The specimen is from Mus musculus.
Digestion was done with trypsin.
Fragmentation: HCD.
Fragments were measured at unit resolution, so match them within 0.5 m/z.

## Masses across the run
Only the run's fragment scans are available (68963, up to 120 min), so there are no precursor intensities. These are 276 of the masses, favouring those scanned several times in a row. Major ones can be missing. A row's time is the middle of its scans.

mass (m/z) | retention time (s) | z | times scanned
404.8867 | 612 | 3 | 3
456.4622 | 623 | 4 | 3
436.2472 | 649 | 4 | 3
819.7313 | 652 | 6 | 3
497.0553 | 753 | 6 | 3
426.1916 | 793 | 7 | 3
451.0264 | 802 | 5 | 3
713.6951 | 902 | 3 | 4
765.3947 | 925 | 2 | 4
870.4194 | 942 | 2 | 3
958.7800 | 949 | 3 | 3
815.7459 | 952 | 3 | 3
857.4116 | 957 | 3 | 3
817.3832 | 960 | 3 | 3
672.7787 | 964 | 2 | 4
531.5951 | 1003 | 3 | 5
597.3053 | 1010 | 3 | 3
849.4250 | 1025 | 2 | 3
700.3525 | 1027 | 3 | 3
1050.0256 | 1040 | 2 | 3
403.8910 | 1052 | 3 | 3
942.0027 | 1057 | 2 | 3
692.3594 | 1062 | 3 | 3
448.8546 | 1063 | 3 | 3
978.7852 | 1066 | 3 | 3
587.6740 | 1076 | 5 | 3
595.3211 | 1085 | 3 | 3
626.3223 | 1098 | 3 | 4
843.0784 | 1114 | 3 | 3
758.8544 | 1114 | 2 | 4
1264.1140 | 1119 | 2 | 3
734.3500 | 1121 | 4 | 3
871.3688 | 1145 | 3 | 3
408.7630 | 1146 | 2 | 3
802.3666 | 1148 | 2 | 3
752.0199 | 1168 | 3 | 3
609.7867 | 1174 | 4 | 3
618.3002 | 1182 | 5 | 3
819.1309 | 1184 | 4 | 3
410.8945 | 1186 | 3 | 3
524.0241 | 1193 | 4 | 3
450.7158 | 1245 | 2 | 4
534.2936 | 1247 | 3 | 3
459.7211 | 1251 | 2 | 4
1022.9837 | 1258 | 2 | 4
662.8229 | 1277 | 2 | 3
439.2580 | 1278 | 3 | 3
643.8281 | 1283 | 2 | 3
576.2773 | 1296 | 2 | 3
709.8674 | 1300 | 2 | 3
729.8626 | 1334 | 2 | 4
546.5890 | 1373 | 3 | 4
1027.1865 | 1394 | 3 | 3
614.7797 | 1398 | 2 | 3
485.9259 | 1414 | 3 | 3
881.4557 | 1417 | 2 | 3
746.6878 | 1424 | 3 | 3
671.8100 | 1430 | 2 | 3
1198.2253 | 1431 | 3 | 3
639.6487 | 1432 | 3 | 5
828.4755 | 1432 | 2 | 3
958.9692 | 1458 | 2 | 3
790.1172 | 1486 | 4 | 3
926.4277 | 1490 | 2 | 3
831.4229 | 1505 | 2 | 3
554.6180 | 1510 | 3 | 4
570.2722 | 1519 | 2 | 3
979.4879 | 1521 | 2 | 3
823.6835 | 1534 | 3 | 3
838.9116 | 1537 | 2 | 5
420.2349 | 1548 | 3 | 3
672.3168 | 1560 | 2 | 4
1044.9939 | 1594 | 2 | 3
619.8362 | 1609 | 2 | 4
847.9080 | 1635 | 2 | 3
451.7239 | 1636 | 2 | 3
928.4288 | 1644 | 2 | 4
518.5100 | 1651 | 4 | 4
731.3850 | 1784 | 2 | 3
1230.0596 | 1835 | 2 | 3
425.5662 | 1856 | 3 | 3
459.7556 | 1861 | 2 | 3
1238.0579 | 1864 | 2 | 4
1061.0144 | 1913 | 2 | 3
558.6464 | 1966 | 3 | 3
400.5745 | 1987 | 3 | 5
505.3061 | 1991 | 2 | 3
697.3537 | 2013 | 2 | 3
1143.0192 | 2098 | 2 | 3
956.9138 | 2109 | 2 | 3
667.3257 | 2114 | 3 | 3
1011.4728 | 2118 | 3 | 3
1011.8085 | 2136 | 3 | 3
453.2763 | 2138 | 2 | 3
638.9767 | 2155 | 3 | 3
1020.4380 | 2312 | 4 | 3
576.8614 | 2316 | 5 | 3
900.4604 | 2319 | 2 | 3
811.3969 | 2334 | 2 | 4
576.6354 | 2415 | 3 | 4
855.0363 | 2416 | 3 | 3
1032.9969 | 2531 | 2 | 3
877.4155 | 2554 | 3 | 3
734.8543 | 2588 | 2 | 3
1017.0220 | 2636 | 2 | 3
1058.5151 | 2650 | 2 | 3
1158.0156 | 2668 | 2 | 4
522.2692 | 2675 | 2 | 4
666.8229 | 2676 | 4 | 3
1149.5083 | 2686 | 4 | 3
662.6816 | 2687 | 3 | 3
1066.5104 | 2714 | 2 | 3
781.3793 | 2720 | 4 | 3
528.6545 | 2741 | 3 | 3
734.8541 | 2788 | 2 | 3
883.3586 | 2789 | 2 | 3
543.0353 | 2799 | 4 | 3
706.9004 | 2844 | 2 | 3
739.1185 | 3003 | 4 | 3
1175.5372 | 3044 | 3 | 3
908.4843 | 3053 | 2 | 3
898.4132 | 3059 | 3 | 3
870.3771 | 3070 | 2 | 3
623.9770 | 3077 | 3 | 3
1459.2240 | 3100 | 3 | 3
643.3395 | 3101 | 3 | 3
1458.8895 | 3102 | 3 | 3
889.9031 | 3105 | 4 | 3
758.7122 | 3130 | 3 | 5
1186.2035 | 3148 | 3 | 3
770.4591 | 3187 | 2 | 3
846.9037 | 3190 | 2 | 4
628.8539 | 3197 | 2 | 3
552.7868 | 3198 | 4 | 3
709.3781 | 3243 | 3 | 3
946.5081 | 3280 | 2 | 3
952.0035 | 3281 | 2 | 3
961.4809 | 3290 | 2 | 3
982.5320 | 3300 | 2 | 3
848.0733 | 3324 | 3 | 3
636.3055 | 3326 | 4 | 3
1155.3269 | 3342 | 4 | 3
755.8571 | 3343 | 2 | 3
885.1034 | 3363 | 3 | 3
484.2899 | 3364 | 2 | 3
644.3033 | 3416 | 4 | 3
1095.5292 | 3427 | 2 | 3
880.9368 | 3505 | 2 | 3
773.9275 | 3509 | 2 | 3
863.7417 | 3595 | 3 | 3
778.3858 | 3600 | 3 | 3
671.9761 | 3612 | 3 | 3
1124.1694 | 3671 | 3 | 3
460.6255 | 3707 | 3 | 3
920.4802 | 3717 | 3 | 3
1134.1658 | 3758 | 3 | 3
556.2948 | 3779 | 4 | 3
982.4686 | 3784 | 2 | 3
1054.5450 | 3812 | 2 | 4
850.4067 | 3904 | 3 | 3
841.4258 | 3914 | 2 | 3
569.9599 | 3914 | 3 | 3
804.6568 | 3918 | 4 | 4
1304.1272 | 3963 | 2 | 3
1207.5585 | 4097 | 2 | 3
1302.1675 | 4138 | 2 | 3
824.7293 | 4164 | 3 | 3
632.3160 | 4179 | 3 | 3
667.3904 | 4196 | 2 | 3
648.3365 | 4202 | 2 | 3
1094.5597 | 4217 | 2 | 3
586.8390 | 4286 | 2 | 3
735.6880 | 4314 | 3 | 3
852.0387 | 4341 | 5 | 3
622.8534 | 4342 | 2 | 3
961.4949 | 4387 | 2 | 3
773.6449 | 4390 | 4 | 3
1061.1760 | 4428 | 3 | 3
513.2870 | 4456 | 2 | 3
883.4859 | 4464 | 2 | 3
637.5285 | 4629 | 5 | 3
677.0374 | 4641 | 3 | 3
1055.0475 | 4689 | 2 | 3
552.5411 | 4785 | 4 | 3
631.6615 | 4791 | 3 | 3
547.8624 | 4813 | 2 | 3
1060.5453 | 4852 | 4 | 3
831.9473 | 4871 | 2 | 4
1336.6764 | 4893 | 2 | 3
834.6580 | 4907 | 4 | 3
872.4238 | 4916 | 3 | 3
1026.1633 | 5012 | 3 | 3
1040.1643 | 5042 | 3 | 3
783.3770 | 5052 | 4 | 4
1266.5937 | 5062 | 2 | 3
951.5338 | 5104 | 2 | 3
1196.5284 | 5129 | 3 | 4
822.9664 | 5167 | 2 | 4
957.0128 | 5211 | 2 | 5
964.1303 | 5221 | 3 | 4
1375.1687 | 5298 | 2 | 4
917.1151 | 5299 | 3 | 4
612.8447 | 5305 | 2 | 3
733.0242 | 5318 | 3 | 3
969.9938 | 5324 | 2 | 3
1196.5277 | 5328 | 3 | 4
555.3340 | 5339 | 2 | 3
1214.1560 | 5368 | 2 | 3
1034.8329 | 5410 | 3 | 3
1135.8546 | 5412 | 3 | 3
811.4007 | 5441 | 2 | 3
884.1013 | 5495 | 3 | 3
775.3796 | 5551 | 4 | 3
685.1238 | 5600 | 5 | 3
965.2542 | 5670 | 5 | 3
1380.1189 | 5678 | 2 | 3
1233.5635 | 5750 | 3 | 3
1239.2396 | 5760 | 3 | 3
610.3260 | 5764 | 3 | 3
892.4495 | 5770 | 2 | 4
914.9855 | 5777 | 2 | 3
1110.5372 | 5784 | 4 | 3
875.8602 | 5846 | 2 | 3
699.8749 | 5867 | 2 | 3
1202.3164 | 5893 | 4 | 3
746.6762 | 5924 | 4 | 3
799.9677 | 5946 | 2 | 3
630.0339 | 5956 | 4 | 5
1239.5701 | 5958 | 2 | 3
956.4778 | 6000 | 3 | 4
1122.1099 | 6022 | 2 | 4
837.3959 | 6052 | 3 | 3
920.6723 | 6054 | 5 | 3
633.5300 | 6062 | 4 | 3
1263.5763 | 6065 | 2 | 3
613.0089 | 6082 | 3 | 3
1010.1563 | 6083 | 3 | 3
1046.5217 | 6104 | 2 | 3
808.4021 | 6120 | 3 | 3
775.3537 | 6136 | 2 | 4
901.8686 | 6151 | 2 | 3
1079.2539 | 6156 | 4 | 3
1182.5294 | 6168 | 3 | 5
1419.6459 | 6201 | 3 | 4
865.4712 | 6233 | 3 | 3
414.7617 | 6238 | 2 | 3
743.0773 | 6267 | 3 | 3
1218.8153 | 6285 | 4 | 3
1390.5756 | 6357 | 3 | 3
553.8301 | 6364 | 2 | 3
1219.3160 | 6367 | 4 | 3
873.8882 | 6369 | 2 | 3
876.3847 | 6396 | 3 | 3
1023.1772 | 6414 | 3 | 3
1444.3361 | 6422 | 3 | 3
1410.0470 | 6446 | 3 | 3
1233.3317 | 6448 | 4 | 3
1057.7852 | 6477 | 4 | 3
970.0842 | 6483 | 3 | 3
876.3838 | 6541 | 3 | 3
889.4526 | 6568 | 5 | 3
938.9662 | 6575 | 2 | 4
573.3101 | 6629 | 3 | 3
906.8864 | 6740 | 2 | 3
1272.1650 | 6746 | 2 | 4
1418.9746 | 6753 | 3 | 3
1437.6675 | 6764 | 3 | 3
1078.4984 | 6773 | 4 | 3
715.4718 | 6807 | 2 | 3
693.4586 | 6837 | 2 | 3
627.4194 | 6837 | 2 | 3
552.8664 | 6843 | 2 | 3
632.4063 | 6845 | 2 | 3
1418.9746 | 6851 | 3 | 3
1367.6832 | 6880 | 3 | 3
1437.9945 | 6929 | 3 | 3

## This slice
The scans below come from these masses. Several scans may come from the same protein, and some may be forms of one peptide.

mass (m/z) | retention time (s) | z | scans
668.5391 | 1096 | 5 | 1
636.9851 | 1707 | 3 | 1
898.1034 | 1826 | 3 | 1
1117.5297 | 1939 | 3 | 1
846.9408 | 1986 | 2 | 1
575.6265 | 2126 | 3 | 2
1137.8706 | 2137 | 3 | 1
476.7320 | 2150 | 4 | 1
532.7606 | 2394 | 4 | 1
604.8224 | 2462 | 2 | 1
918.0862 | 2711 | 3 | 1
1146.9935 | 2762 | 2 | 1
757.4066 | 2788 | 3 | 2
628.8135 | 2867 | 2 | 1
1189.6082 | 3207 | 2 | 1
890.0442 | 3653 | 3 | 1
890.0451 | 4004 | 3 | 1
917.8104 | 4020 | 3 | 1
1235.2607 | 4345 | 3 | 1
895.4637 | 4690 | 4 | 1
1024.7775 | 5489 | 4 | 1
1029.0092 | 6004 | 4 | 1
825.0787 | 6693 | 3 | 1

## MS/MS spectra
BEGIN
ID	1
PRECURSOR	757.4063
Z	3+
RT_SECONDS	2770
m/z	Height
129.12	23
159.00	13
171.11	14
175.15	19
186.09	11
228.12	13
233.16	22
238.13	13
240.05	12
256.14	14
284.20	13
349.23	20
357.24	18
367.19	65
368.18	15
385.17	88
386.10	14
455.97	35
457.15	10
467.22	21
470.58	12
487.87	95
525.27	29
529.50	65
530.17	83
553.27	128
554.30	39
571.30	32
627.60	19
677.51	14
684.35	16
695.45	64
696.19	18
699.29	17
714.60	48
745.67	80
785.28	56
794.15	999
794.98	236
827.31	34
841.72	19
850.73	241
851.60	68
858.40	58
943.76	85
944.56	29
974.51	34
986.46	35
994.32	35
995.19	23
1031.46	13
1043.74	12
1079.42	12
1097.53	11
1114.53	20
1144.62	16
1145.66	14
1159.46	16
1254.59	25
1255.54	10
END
Assignments: y8 2+ 455.97, y13 2+ 745.67, y14 2+ 794.15, y15 2+ 850.73, y16 2+ 943.76, y17 2+ 994.32, y18 3+ 695.45, y19 3+ 714.60, b4 385.17, b5 571.30, b4-H2O 367.19, b5-H2O or y5-NH3 553.27, b4-H2O iso1 368.18, b4 iso1 386.10
Proposed peptides: {"(ac)-SGPTWLPPKQPEPSRLPQGR": 0.90}

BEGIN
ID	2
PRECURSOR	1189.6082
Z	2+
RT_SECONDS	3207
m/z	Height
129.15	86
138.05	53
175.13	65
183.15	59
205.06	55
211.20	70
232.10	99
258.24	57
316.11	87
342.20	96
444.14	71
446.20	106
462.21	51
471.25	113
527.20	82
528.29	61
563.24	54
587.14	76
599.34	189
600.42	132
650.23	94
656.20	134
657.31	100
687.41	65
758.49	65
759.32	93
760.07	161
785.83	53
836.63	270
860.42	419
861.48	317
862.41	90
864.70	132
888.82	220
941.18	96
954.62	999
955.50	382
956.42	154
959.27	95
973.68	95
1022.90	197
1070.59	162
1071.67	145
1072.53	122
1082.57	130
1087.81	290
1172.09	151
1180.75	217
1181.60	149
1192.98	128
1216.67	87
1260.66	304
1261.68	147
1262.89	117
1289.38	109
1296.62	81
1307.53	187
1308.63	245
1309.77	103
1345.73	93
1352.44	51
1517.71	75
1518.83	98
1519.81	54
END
Assignments: no ion series assigned
Proposed peptides: no peptide assigned

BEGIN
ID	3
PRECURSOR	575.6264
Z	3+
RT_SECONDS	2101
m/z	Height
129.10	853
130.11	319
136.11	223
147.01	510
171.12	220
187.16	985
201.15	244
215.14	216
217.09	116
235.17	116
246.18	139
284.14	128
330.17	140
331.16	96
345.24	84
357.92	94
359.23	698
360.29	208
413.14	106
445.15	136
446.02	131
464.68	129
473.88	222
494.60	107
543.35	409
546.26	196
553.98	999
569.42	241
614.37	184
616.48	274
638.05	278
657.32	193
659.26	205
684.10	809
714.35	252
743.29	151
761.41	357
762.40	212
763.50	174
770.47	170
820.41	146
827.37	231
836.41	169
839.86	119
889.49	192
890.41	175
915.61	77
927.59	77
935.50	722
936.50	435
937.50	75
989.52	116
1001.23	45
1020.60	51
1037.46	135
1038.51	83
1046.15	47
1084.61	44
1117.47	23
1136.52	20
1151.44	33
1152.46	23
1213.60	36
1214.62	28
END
Assignments: y1 147.01, y2 246.18, y3 359.23, y8 836.41, y15 2+ 827.37, b2 129.10, b6 614.37, b7 761.41, b8 889.49, b8 2+ 445.15, b12 2+ 616.48, b13 2+ 684.10, b7-H2O 743.29, b9-H2O 2+ 464.68, b12-H2O 1213.60, b9 2+ or y9-H2O 2+ 473.88, y3 iso1 360.29, b7 iso1 762.40
Proposed peptides: {"AGAEREFKGLGDC(diox)LVK": 0.90}

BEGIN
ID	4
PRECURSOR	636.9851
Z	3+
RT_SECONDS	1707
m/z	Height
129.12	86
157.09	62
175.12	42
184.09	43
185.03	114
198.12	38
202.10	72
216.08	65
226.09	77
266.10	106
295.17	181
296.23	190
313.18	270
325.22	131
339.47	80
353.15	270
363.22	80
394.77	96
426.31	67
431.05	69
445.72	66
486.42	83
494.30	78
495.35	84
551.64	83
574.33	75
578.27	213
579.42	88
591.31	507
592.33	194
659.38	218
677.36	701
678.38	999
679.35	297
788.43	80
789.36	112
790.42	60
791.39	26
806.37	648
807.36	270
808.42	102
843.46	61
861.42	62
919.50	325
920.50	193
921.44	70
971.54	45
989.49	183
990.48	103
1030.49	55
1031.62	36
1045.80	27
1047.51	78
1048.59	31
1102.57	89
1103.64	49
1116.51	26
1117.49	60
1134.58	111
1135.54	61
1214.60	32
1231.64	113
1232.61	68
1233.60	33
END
Assignments: y1 175.12, y3 363.22, y4 494.30, y5 591.31, y5 2+ 296.23, y6 678.38, y7 806.37, y8 919.50, y9 1047.51, y10 1134.58, y11 1231.64, b2 129.12, b3 266.10, b4 353.15, b6 578.27, b7 677.36, b7 2+ 339.47, b9 861.42, b10 989.49, b10 2+ 495.35, b11 1102.57, b11 2+ 551.64, y1-H2O 157.09, y5-NH3 574.33, y7-H2O 788.43, y7-NH3 789.36, y9-NH3 1030.49, y11-NH3 1214.60, b9-H2O 843.46, b10-H2O 971.54, b10-H2O 2+ 486.42, a4 325.22, b13 2+ or b7-H2O 659.38, b6 iso1 579.42, y5 iso1 592.33, y6 iso1 679.35, y7-NH3 iso1 790.42, y7 iso1 807.36, y8 iso1 920.50, b10 iso1 990.48, y9-NH3 iso1 1031.62, y9 iso1 1048.59, b11 iso1 1103.64, y10 iso1 1135.54, y11 iso1 1232.61
Proposed peptides: {"GAHSPQVPSQLQSPMTSR at M+1": 0.90}

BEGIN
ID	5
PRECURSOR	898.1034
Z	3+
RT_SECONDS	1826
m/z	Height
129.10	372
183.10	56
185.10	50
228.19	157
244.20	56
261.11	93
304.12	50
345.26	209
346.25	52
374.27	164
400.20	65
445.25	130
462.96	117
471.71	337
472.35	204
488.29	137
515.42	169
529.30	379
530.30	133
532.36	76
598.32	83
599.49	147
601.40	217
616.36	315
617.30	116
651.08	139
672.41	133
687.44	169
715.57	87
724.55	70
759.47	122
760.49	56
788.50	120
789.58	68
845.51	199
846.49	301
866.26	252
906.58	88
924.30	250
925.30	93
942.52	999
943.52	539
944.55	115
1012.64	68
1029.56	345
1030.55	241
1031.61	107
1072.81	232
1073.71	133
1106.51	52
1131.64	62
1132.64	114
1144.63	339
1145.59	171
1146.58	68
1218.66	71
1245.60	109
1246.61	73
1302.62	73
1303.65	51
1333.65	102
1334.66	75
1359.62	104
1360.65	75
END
Assignments: y3 345.26, y5 529.30, y6 616.36, y7 687.44, y8 788.50, y9 845.51, y10 942.52, y10 2+ 471.71, y11 1029.56, y11 2+ 515.42, y12 1144.63, y13 1245.60, y14 1302.62, y15 1359.62, b2 228.19, b4 488.29, b5 601.40, b6 672.41, b7 759.47, b8 846.49, b9 2+ 472.35, b11 1131.64, b12 1218.66, b13 1333.65, b15 2+ 724.55, y1-H2O 129.10, y6-H2O 598.32, b15-H2O 2+ 715.57, y20 2+ or b19 2+ 924.30, y5 iso1 530.30, y6 iso1 617.30, b7 iso1 760.49, y8 iso1 789.58, y12 iso1 1145.59, y13 iso1 1246.61, y14 iso1 1303.65, b13 iso1 1334.66, y15 iso1 1360.65
Proposed peptides: {"KVPYLASSPSTSDGGTDSPGTASPSPTK": 0.99}

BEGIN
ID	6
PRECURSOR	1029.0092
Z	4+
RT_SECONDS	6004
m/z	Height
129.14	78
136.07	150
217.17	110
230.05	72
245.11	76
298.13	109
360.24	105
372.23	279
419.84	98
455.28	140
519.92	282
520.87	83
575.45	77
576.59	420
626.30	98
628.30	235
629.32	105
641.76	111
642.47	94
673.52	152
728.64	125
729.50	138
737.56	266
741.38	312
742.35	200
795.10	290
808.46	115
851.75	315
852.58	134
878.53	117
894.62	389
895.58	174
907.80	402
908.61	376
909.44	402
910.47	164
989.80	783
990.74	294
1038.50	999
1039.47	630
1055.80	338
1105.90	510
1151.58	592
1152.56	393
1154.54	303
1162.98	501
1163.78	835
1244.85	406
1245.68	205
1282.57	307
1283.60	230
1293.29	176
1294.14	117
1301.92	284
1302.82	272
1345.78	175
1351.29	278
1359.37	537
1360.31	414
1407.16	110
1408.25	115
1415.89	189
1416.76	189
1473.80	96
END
Assignments: y3 372.23, y9 2+ 575.45, y11 1345.78, y11 2+ 673.52, y12 1473.80, y13 2+ 795.10, y14 2+ 851.75, y16 2+ 989.80, y18 2+ 1105.90, y20 2+ 1244.85, y21 2+ 1301.92, y22 2+ 1359.37, y23 2+ 1415.89, b6 626.30, b7 741.38, b8 2+ 419.84, b9 909.44, b9 2+ 455.28, b10 1038.50, b10 2+ 519.92, b11 1151.58, b12 1282.57, b16 2+ 894.62, y1-H2O 129.14, y12 2+ or y18 3+ 737.56, y19 2+ or y29 3+ 1162.98, imm. Y 136.07, b9 iso1 910.47, b10 iso1 1039.47, b11 iso1 1152.56, b12 iso1 1283.60
Proposed peptides: {"LPGQTEDPAELMLDNYDTMYLLDQPVIEHRLEPQK at M+1": 0.90}

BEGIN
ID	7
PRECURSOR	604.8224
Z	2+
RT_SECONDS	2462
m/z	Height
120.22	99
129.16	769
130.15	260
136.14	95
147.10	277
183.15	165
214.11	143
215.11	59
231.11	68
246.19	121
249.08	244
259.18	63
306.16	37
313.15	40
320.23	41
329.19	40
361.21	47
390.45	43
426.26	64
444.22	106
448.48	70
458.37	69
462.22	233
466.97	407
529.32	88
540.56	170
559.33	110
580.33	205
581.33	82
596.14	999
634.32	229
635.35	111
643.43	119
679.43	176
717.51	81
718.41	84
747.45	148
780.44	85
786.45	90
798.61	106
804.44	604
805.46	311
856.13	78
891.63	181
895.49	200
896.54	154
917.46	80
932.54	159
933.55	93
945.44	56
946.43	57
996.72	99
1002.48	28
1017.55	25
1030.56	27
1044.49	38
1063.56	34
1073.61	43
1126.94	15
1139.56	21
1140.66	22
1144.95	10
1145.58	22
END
Assignments: y1 147.10, y2 246.19, y6 634.32, y7 747.45, y8 804.44, y9 932.54, y9 2+ 466.97, y10 2+ 540.56, y1-H2O 129.16, y5-H2O 559.33, y8-H2O 786.45, b2-H2O 259.18, b4-H2O 444.22, b9-H2O 945.44, b9-NH3 946.43, b10-H2O 1044.49, a2 249.08, b4 or y4 462.22, precursor-H2O 2+ 596.14, imm. F 120.22, y6 iso1 635.35, y8 iso1 805.46, y9 iso1 933.55
Proposed peptides: {"EFKGLGDCLVK": 0.99}

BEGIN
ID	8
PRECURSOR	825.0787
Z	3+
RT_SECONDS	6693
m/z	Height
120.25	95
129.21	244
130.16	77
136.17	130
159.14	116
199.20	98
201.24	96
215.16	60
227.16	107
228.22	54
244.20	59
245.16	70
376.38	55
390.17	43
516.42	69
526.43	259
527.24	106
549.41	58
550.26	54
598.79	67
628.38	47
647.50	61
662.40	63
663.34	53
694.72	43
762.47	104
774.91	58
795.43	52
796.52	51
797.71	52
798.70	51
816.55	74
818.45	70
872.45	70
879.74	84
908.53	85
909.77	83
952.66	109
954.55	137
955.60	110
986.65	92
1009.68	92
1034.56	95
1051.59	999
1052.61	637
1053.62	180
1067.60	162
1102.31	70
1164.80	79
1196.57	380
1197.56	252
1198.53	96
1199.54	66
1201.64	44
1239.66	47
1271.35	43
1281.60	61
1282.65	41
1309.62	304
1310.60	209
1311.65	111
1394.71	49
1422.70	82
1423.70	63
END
Assignments: y4 549.41, y5 662.40, y7 954.55, y8 1051.59, y8 2+ 526.43, y9 1164.80, b4 516.42, b5 647.50, b6 762.47, b9 1067.60, b10 1196.57, b10 2+ 598.79, b11 1309.62, b12 1422.70, y8-NH3 1034.56, a1 129.21, imm. F 120.25, imm. Y 136.17, y8 iso1 1052.61, b10 iso1 1197.56, b11 iso1 1310.60, b12 iso1 1423.70
Proposed peptides: {"RVFIMDSCDELIPEYLNFIR": 0.99}

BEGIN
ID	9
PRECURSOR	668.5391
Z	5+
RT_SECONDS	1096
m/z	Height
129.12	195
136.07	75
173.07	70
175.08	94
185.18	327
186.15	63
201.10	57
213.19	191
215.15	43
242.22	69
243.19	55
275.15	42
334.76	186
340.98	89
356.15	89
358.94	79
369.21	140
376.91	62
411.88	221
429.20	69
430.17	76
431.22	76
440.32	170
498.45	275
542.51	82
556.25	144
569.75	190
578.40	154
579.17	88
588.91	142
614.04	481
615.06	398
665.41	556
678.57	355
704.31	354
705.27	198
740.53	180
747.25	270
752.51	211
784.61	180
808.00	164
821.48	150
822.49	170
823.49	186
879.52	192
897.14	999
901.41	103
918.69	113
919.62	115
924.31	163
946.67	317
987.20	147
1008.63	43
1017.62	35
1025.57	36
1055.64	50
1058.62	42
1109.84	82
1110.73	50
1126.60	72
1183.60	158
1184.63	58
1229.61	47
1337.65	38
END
Assignments: y1 175.08, y10 2+ 578.40, y11 2+ 614.04, y12 2+ 678.57, y15 3+ 569.75, y16 2+ 918.69, y17 2+ 987.20, y18 3+ 704.31, y20 3+ 784.61, b11 1229.61, b16 2+ 924.31, y12-H2O 1337.65, b5-NH3 556.25, b14-H2O 2+ 808.00, a2 242.22, b13 2+ or b20 3+ 752.51, imm. Y 136.07
Proposed peptides: {"LRESSSSLQLQHHETIHEAATYGATRPYR": 0.99}

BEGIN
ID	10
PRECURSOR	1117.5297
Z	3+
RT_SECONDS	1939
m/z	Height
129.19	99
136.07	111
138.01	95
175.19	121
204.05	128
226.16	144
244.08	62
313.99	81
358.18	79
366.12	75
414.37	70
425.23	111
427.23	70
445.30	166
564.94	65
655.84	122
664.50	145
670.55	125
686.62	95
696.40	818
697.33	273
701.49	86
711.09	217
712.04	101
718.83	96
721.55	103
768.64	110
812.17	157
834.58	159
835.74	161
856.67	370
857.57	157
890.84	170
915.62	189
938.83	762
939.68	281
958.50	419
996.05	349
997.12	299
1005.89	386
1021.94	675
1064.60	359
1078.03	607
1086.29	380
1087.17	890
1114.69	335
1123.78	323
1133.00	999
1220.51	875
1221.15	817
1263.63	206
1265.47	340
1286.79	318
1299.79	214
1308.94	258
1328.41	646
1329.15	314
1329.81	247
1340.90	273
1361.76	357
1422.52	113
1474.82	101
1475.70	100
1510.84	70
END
Assignments: no ion series assigned
Proposed peptides: unassigned

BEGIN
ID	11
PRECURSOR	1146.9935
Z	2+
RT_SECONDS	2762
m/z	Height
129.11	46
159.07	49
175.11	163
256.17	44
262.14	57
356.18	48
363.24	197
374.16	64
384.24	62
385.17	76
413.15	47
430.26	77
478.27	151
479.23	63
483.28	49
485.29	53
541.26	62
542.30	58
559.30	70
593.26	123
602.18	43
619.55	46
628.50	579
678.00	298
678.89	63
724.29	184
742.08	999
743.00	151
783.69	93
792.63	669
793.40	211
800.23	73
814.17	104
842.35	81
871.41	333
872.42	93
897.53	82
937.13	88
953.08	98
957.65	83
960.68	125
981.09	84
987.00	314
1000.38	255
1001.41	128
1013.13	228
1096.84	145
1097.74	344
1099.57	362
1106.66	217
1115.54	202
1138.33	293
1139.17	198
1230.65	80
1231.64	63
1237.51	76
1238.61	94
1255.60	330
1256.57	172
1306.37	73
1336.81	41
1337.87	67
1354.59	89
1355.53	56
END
Assignments: y1 175.11, y2 262.14, y3 363.24, y4 478.27, y5 593.26, y6 724.29, y7 871.41, y8 1000.38, y9 1099.57, y10 1255.60, y10 2+ 628.50, y11 1354.59, y11 2+ 678.00, y12 2+ 742.08, y13 2+ 792.63, y16 2+ 960.68, y19 2+ 1096.84, b2 159.07, b4 374.16, b6 559.30, y10-H2O 1237.51, y10-NH3 1238.61, y11-H2O 1336.81, b4-H2O 356.18, b5-H2O 413.15, b6-H2O 541.26, precursor-H2O 2+ 1138.33, y4 iso1 479.23, y7 iso1 872.42, y8 iso1 1001.41, y10 iso1 1256.57, y11 iso1 1355.53
Proposed peptides: {"TGSQGQC(triox)TQVRVEFMDDTSR": 0.85}

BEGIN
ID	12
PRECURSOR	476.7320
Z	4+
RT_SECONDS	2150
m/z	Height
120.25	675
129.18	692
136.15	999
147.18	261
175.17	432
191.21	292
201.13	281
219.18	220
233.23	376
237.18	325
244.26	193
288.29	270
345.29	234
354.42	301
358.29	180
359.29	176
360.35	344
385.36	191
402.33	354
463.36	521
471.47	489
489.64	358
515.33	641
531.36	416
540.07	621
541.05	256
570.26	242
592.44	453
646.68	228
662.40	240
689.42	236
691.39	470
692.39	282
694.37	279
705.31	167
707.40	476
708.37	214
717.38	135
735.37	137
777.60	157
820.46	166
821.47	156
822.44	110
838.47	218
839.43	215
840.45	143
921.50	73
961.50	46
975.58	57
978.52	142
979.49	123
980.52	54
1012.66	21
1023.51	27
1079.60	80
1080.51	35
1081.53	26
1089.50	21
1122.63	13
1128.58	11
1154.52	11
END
Assignments: y1 147.18, y4 592.44, y5 707.40, y5 2+ 354.42, y6 820.46, y7 921.50, y8 978.52, y8 2+ 489.64, y9 1079.60, b4 402.33, b5 515.33, b6 662.40, y1-H2O 129.18, y3-H2O 471.47, y5-H2O 689.42, y8-NH3 961.50, b4-NH3 385.36, y13 3+ or y9 2+ 540.07, imm. Y 136.15, y9 iso1 1080.51
Proposed peptides: {"KGTDIM(ox)YTGTLDCWRK": 0.99}

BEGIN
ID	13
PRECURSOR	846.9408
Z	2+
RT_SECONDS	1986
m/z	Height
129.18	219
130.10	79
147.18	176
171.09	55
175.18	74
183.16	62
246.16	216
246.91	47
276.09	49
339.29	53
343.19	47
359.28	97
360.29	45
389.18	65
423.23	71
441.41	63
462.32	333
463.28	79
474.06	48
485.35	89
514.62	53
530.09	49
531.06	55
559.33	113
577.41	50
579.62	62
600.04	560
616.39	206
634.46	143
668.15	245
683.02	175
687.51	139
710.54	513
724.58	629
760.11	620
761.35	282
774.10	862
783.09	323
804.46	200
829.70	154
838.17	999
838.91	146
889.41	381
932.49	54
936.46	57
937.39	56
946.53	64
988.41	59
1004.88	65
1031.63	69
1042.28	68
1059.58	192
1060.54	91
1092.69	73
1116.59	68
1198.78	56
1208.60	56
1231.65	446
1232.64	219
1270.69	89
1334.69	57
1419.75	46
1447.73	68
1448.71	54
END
Compared with scan 3, the neutral mass is about 31.99 Da lighter. The peaks in common include that scan's b7, b8, y1, y2 and y3. Moved by the same mass, divided by the ion's charge: scan 3's b13 2+ to 668.15, y8 to 804.46.
Assignments: y1 147.18, y2 246.16, y3 359.28, y4 462.32, y5 577.41, y6 634.46, y8 804.46, y9 932.49, y11 1208.60, y12 2+ 683.02, y14 2+ 783.09, b5 485.35, b7 761.35, b8 889.41, b9 946.53, b10 1059.58, b11 1116.59, b12 1231.65, b13 1334.69, b13 2+ 668.15, b14 1447.73, b14 2+ 724.58, y5-H2O 559.33, a10 1031.63, a14 1419.75, b2 or y1-H2O 129.18, y6-H2O or b12 2+ 616.39, b15 2+ or y14-H2O 2+ 774.10, precursor-H2O 2+ 838.17, precursor-NH3 2+ 838.91, y4 iso1 463.28, b10 iso1 1060.54, b12 iso1 1232.64, b14 iso1 1448.71
Proposed peptides: {"AGAEREFKGLGDCLVK": 0.99}

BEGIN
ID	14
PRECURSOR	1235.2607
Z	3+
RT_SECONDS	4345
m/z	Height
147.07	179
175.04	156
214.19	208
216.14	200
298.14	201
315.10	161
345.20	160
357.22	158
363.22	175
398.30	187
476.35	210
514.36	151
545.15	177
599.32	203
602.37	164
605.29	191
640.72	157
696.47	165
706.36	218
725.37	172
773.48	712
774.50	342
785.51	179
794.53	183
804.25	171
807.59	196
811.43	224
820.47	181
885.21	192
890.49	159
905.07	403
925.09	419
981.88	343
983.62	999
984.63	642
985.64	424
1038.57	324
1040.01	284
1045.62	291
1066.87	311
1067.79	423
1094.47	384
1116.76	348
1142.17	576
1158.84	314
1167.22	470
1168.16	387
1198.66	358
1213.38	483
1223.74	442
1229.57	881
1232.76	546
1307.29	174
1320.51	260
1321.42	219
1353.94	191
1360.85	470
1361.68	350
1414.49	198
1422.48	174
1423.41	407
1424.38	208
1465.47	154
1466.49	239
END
Assignments: y1 147.07, y3 363.22, y4 476.35, y5 605.29, y7 773.48, y9 983.62, b2 214.19, b3 315.10, b5 545.15, b15 2+ 925.09, b16 2+ 981.88, b17 2+ 1038.57, b22 2+ 1360.85, b24 2+ 1465.47, y3-H2O 345.20, b3-NH3 298.14, b4-H2O 398.30, b11 or y22 2+ 1320.51, y7 iso1 774.50, y9 iso1 984.63
Proposed peptides: {"VNTTEEENFKQHYIDLNEEEQEPLPAELCLK at M+1": 0.70, "VNTTEEEN(deam)FKQHYIDLNEEEQEPLPAELCLK": 0.15, "VNTTEEENFKQ(deam)HYIDLNEEEQEPLPAELCLK": 0.10}
Deamidation and a 13C precursor both add about 1 Da.

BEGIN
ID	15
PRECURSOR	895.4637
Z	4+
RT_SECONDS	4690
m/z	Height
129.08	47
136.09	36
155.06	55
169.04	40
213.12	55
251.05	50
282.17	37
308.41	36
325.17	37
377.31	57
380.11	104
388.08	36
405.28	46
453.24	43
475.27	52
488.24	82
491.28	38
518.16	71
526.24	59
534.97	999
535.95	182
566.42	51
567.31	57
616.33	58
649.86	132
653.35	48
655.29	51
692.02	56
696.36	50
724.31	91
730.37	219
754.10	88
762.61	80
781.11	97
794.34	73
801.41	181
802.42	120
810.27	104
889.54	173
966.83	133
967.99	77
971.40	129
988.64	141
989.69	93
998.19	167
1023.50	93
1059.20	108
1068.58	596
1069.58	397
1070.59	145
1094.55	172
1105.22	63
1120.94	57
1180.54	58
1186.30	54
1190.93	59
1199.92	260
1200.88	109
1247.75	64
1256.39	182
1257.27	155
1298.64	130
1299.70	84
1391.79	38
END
Assignments: y5 488.24, y6 616.33, y8 801.41, y10 971.40, y11 1068.58, y11 2+ 534.97, y14 1391.79, y14 2+ 696.36, b2 169.04, b3 282.17, b6 567.31, b22 2+ 1094.55, b24 2+ 1199.92, b25 2+ 1256.39, b4-H2O 377.31, b20-H2O 2+ 988.64, y8 iso1 802.42, y11 iso1 1069.58
Proposed peptides: {"APLLGDGPRAPFNQEGQSTGPPPLIPGLGQQGAQGR": 0.90}

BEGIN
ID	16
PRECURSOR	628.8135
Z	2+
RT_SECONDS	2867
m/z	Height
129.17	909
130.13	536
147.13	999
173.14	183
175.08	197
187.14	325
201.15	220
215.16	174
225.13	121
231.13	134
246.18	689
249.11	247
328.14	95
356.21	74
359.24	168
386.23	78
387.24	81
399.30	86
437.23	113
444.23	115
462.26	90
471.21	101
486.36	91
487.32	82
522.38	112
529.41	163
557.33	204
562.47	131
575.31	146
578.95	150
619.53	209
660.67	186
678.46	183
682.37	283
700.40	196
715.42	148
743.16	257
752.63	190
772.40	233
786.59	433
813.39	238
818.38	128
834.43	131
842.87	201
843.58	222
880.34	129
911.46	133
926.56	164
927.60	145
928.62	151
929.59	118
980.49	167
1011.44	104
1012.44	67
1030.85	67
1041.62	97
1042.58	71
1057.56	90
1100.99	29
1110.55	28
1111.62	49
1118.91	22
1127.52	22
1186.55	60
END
Compared with scan 7, the neutral mass is about 47.98 Da heavier. Shared peaks include that scan's y1 and y2. Shifted by that mass: scan 7's y6 to 682.37, y9 to 980.49.
Assignments: y1 147.13, y2 246.18, y3 359.24, y6 682.37, y9 980.49, y10 1127.52, b4 462.26, b5 575.31, b9 1011.44, y1-H2O 129.17, y8-H2O 834.43, b3-H2O 387.24, b4-H2O 444.23, b5-H2O 557.33, b8-H2O 880.34, a2 249.11, b9 iso1 1012.44
Proposed peptides: {"EFKGLGDC(triox)LVK": 0.90}

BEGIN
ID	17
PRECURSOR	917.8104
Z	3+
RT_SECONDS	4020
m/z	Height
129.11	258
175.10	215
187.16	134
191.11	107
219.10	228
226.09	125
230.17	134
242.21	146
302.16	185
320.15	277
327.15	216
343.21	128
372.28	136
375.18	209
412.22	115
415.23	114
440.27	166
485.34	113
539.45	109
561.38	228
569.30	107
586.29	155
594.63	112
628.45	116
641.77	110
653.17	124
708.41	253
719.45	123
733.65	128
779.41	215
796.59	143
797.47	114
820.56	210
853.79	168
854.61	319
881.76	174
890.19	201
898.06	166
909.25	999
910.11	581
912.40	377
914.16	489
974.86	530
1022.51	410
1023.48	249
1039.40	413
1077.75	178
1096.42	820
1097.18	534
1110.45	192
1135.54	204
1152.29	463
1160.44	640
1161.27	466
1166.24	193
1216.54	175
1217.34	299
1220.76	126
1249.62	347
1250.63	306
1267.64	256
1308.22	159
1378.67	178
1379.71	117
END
Assignments: y1 175.10, y7 733.65, y8 820.56, y10 1077.75, y10 2+ 539.45, y12 2+ 653.17, y16 2+ 853.79, y18 2+ 974.86, y19 2+ 1039.40, y20 2+ 1096.42, y21 2+ 1160.44, y22 2+ 1216.54, y23 2+ 1267.64, b2 219.10, b3 320.15, b5 561.38, y3-NH3 372.28, y6-H2O 628.45, b3-H2O 302.16, b4-H2O 415.23, a2 191.11
Proposed peptides: {"FATLQNELQSSLDVQKESSGVTTLR": 0.99}

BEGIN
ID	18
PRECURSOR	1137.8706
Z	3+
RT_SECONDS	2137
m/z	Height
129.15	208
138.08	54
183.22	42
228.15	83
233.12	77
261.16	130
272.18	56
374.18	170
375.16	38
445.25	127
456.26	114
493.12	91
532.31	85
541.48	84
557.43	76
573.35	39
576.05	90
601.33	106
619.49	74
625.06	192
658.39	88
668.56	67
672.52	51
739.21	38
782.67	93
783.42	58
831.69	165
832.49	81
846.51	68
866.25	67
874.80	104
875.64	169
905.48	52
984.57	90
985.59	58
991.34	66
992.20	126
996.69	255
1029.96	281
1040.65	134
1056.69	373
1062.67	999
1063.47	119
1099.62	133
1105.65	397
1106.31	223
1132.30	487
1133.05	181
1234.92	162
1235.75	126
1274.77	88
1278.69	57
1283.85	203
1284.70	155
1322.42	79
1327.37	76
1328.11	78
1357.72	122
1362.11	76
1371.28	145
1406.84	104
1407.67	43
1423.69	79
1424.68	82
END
Compared with scan 5, the neutral mass is about 719.30 Da heavier. Shared peaks include that scan's b2, b5, b6 and b8. Moved by the same mass, divided by the ion's charge: that scan's y10 2+ to 831.69 (y16 2+ here), y11 2+ to 874.80 (y17 2+ here).
Assignments: y2 272.18, y4 456.26, y5 557.43, y6 658.39, y9 984.57, y9 2+ 493.12, y11 2+ 625.06, y12 2+ 668.56, y16 2+ 831.69, y17 2+ 874.80, y26 2+ 1283.85, y27 2+ 1327.37, b2 228.15, b5 601.33, b6 672.52, b8 846.51, y12-H3PO4 2+ 619.49, y21-H3PO4 2+ 991.34, y26-H2O 2+ 1274.77, a5 573.35, y16-H3PO4 2+ or y15 2+ 782.67, y31 3+ or b22-H2O 2+ 1029.96, y25 2+ or y26-H3PO4 2+ 1234.92, precursor-H3PO4 3+ 1105.65, y9 iso1 985.59
Proposed peptides: {"KVPYLASSPSTSDGGTDSPGTASPS(ph)PTKTTPSPR": 0.80, "KVPYLASSPSTSDGGTDSPGTAS(ph)PSPTKTTPSPR": 0.15}
Localization is not certain.

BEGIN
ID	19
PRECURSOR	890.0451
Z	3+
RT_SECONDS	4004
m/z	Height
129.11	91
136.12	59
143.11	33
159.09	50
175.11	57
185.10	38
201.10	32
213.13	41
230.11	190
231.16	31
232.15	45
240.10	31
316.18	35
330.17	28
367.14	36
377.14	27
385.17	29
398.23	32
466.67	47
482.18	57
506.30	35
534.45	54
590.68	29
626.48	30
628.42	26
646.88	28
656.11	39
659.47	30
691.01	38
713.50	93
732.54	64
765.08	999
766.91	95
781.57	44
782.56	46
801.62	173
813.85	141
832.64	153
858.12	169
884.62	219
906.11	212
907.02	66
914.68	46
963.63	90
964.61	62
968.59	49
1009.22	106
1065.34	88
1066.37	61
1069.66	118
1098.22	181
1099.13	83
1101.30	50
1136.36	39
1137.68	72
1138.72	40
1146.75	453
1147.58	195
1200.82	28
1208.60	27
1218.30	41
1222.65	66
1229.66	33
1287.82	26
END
Assignments: y1 175.11, y2 232.15, y6 659.47, y6 2+ 330.17, y12 2+ 626.48, y13 2+ 691.01, y16 2+ 832.64, y17 2+ 906.11, y18 2+ 963.63, y20 2+ 1069.66, y20 3+ 713.50, y21 2+ 1098.22, y22 2+ 1146.75, y22 3+ 765.08, y23 3+ 813.85, b2 230.11, b3 377.14, b6 628.42, b8 858.12, b2-NH3 213.13
Proposed peptides: {"DNFPGPDDFGPEEGFDASDEAARGR": 0.99}

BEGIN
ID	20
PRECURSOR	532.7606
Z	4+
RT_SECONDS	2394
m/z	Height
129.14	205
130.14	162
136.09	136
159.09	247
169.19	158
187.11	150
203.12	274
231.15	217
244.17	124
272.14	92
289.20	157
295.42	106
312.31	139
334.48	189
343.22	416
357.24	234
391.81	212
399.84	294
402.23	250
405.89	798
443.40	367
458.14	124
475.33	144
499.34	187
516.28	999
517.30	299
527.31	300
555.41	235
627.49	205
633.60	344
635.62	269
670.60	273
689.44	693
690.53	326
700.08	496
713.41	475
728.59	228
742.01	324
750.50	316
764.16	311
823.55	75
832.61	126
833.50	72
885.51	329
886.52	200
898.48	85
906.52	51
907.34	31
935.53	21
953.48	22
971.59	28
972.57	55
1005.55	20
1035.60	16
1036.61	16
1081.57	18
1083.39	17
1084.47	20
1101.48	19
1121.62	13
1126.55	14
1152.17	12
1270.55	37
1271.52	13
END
Assignments: y2 289.20, y3 402.23, y4 516.28, y8 1005.55, y12 2+ 764.16, y13 2+ 832.61, y13 3+ 555.41, y15 3+ 633.60, b2 231.15, b6 689.44, b10 1270.55, b10 2+ 635.62, b11 2+ 700.08, b12 2+ 750.50, y2-NH3 272.14, y4-NH3 499.34, y6-NH3 713.41, y13-H2O 2+ 823.55, a2 203.12, imm. Y 136.09, y4 iso1 517.30, b6 iso1 690.53, b10 iso1 1271.52
Proposed peptides: {"TESFHSYRDFQTLNLNR": 0.99}

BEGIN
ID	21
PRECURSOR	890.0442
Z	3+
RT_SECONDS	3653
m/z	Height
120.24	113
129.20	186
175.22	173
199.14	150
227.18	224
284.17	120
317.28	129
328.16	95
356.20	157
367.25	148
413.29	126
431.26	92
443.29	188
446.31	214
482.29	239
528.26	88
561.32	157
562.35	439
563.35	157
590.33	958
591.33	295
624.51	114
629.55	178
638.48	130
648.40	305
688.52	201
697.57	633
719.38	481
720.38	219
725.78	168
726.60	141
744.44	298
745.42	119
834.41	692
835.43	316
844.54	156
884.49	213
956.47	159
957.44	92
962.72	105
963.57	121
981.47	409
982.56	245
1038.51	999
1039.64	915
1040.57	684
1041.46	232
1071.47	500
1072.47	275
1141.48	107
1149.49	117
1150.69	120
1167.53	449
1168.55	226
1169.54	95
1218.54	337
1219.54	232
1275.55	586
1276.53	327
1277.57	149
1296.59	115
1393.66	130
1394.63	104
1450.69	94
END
Assignments: y1 175.22, y3 317.28, y4 446.31, y5 561.32, y6 648.40, y7 719.38, y8 834.41, y9 981.47, y10 1038.51, y11 1167.53, y12 1296.59, y13 1393.66, y13 2+ 697.57, y14 1450.69, y14 2+ 725.78, b4 443.29, b5 590.33, b7 744.44, b9 956.47, b10 1071.47, b11 1218.54, b12 1275.55, b12 2+ 638.48, b16 2+ 844.54, y11-H2O 1149.49, y13-H2O 2+ 688.52, b12-H2O 2+ 629.55, a5 562.35, imm. F 120.24, b5 iso1 591.33, y7 iso1 720.38, b7 iso1 745.42, y8 iso1 835.43, b9 iso1 957.44, y9 iso1 982.56, b10 iso1 1072.47, y11 iso1 1168.55, b11 iso1 1219.54, b12 iso1 1276.53, y13 iso1 1394.63
Proposed peptides: {"GRDNFPGPDDFGPEEGFDASDEAAR": 0.99}

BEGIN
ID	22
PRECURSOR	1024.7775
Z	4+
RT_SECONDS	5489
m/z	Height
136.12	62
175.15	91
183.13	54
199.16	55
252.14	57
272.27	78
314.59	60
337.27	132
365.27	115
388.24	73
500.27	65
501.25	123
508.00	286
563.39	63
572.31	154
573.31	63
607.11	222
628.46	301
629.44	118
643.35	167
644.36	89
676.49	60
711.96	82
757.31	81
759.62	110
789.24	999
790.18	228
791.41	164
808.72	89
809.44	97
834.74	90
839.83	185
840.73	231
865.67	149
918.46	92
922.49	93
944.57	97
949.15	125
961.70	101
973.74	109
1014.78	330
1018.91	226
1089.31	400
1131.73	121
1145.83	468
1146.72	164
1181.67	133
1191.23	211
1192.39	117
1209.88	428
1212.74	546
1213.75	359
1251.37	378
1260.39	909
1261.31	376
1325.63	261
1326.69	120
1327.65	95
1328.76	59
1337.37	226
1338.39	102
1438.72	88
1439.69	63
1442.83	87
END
Assignments: y1 175.15, y6 676.49, y9 1014.78, y9 2+ 508.00, y11 1212.74, y11 2+ 607.11, y12 1325.63, y13 2+ 711.96, b4 500.27, b8 944.57, b18 2+ 1089.31, b19 2+ 1145.83, b20 2+ 1209.88, b21 2+ 1260.39, b21 3+ 840.73, b23 2+ 1337.37, y7 or y15 2+ 789.24, y11 iso1 1213.75, y12 iso1 1326.69
Proposed peptides: {"RVEDESLDNTWLNRTDTMIQTPGPLPTPQLTSTVLR at M+1": 0.55, "RVEDESLDNTWLN(deam)RTDTMIQTPGPLPTPQLTSTVLR": 0.15, "RVEDESLDN(deam)TWLNRTDTMIQTPGPLPTPQLTSTVLR": 0.10}

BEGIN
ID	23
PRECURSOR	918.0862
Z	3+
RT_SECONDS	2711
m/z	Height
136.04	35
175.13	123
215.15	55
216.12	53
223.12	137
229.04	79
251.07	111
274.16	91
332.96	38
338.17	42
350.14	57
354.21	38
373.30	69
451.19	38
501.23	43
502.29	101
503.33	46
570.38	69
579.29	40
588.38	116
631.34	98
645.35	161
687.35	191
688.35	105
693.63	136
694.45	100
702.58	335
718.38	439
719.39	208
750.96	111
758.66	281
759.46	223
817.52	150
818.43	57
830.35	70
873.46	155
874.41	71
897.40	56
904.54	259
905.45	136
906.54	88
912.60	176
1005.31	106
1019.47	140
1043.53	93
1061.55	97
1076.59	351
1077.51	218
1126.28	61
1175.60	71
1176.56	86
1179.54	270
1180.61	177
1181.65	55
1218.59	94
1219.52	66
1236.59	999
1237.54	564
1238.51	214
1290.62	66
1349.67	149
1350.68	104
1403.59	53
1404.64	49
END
Assignments: y1 175.13, y2 274.16, y3 373.30, y4 502.29, y5 631.34, y6 718.38, y7 817.52, y8 904.54, y9 1019.47, y10 1076.59, y11 1179.54, y12 1236.59, y13 1349.67, y17 2+ 897.40, b2 251.07, b3 350.14, b4 451.19, b6 687.35, b8 873.46, b10 1061.55, b11 1175.60, b12 2+ 645.35, b13 1403.59, b13 2+ 702.58, b22 2+ 1126.28, y12-H2O 1218.59, b5-H2O 570.38, b10-H2O 1043.53, a2 223.12, b5 or b11 2+ 588.38, imm. Y 136.04, y4 iso1 503.33, b6 iso1 688.35, y6 iso1 719.39, y7 iso1 818.43, b8 iso1 874.41, y8 iso1 905.45, y10 iso1 1077.51, y11 iso1 1180.61, y12 iso1 1237.54, y13 iso1 1350.68, b13 iso1 1404.64
Proposed peptides: {"SYVTHVADSTNNNLGCGDSVSEEVVR": 0.99}

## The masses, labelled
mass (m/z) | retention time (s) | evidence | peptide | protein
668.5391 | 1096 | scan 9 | LRESSSSLQLQHHETIHEAATYGATRPYR | Kctd3
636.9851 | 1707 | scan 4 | GAHSPQVPSQLQSPMTSR at M+1 | Sipa1l1
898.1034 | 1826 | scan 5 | KVPYLASSPSTSDGGTDSPGTASPSPTK | Kctd3
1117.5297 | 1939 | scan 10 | unlabelled | -
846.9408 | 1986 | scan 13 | AGAEREFKGLGDCLVK | Slc25a5
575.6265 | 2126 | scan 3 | AGAEREFKGLGDC(diox)LVK | Slc25a5
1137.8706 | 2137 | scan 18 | KVPYLASSPSTSDGGTDSPGTASPS(ph)PTKTTPSPR (site uncertain) | Kctd3
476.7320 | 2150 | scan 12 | KGTDIM(ox)YTGTLDCWRK | Slc25a5
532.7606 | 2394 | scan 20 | TESFHSYRDFQTLNLNR | Kctd3
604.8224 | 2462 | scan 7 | EFKGLGDCLVK | Slc25a5
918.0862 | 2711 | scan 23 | SYVTHVADSTNNNLGCGDSVSEEVVR | Setx
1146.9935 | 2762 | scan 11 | TGSQGQC(triox)TQVRVEFMDDTSR | Rps28
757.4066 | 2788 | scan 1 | (ac)-SGPTWLPPKQPEPSRLPQGR | Trip6
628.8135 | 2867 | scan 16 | EFKGLGDC(triox)LVK | Slc25a5
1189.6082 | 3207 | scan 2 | unlabelled | -
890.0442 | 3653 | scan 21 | GRDNFPGPDDFGPEEGFDASDEAAR | Wdr33
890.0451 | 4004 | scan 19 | DNFPGPDDFGPEEGFDASDEAARGR | Wdr33
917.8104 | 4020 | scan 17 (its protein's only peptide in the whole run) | FATLQNELQSSLDVQKESSGVTTLR | Xpr1 (rests on one peptide)
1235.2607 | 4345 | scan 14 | VNTTEEENFKQHYIDLNEEEQEPLPAELCLK at M+1 (uncertain) | Setx
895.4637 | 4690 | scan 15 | APLLGDGPRAPFNQEGQSTGPPPLIPGLGQQGAQGR | Wdr33
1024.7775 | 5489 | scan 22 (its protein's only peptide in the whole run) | RVEDESLDNTWLNRTDTMIQTPGPLPTPQLTSTVLR at M+1 (modification uncertain) | Stag1 (rests on one peptide)
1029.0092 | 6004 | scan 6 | LPGQTEDPAELMLDNYDTMYLLDQPVIEHRLEPQK at M+1 | Las1l
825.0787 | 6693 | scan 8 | RVFIMDSCDELIPEYLNFIR | Hsp90ab1

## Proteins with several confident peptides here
- Scans 3, 7, 12, 13 and 16: 3 peptides of ADP/ATP translocase 2 (Slc25a5, P51881). These scans cover residues 148-163 and 245-260 of its 298 residues.
- Scans 5, 9, 18 and 20: 4 peptides of BTB/POZ domain-containing protein KCTD3 (Kctd3, Q8BFX3). These scans cover residues 624-652, 663-679 and 769-802 of its 815 residues.
- Scans 14 and 23: 2 peptides of Probable helicase senataxin (Setx, A2AKX3). These scans cover residues 659-689 and 1097-1122 of its 2646 residues.
- Scans 15, 19 and 21: 3 peptides of pre-mRNA 3' end processing protein WDR33 (Wdr33, Q8K4P0). These scans cover residues 901-936 and 1113-1139 of its 1330 residues.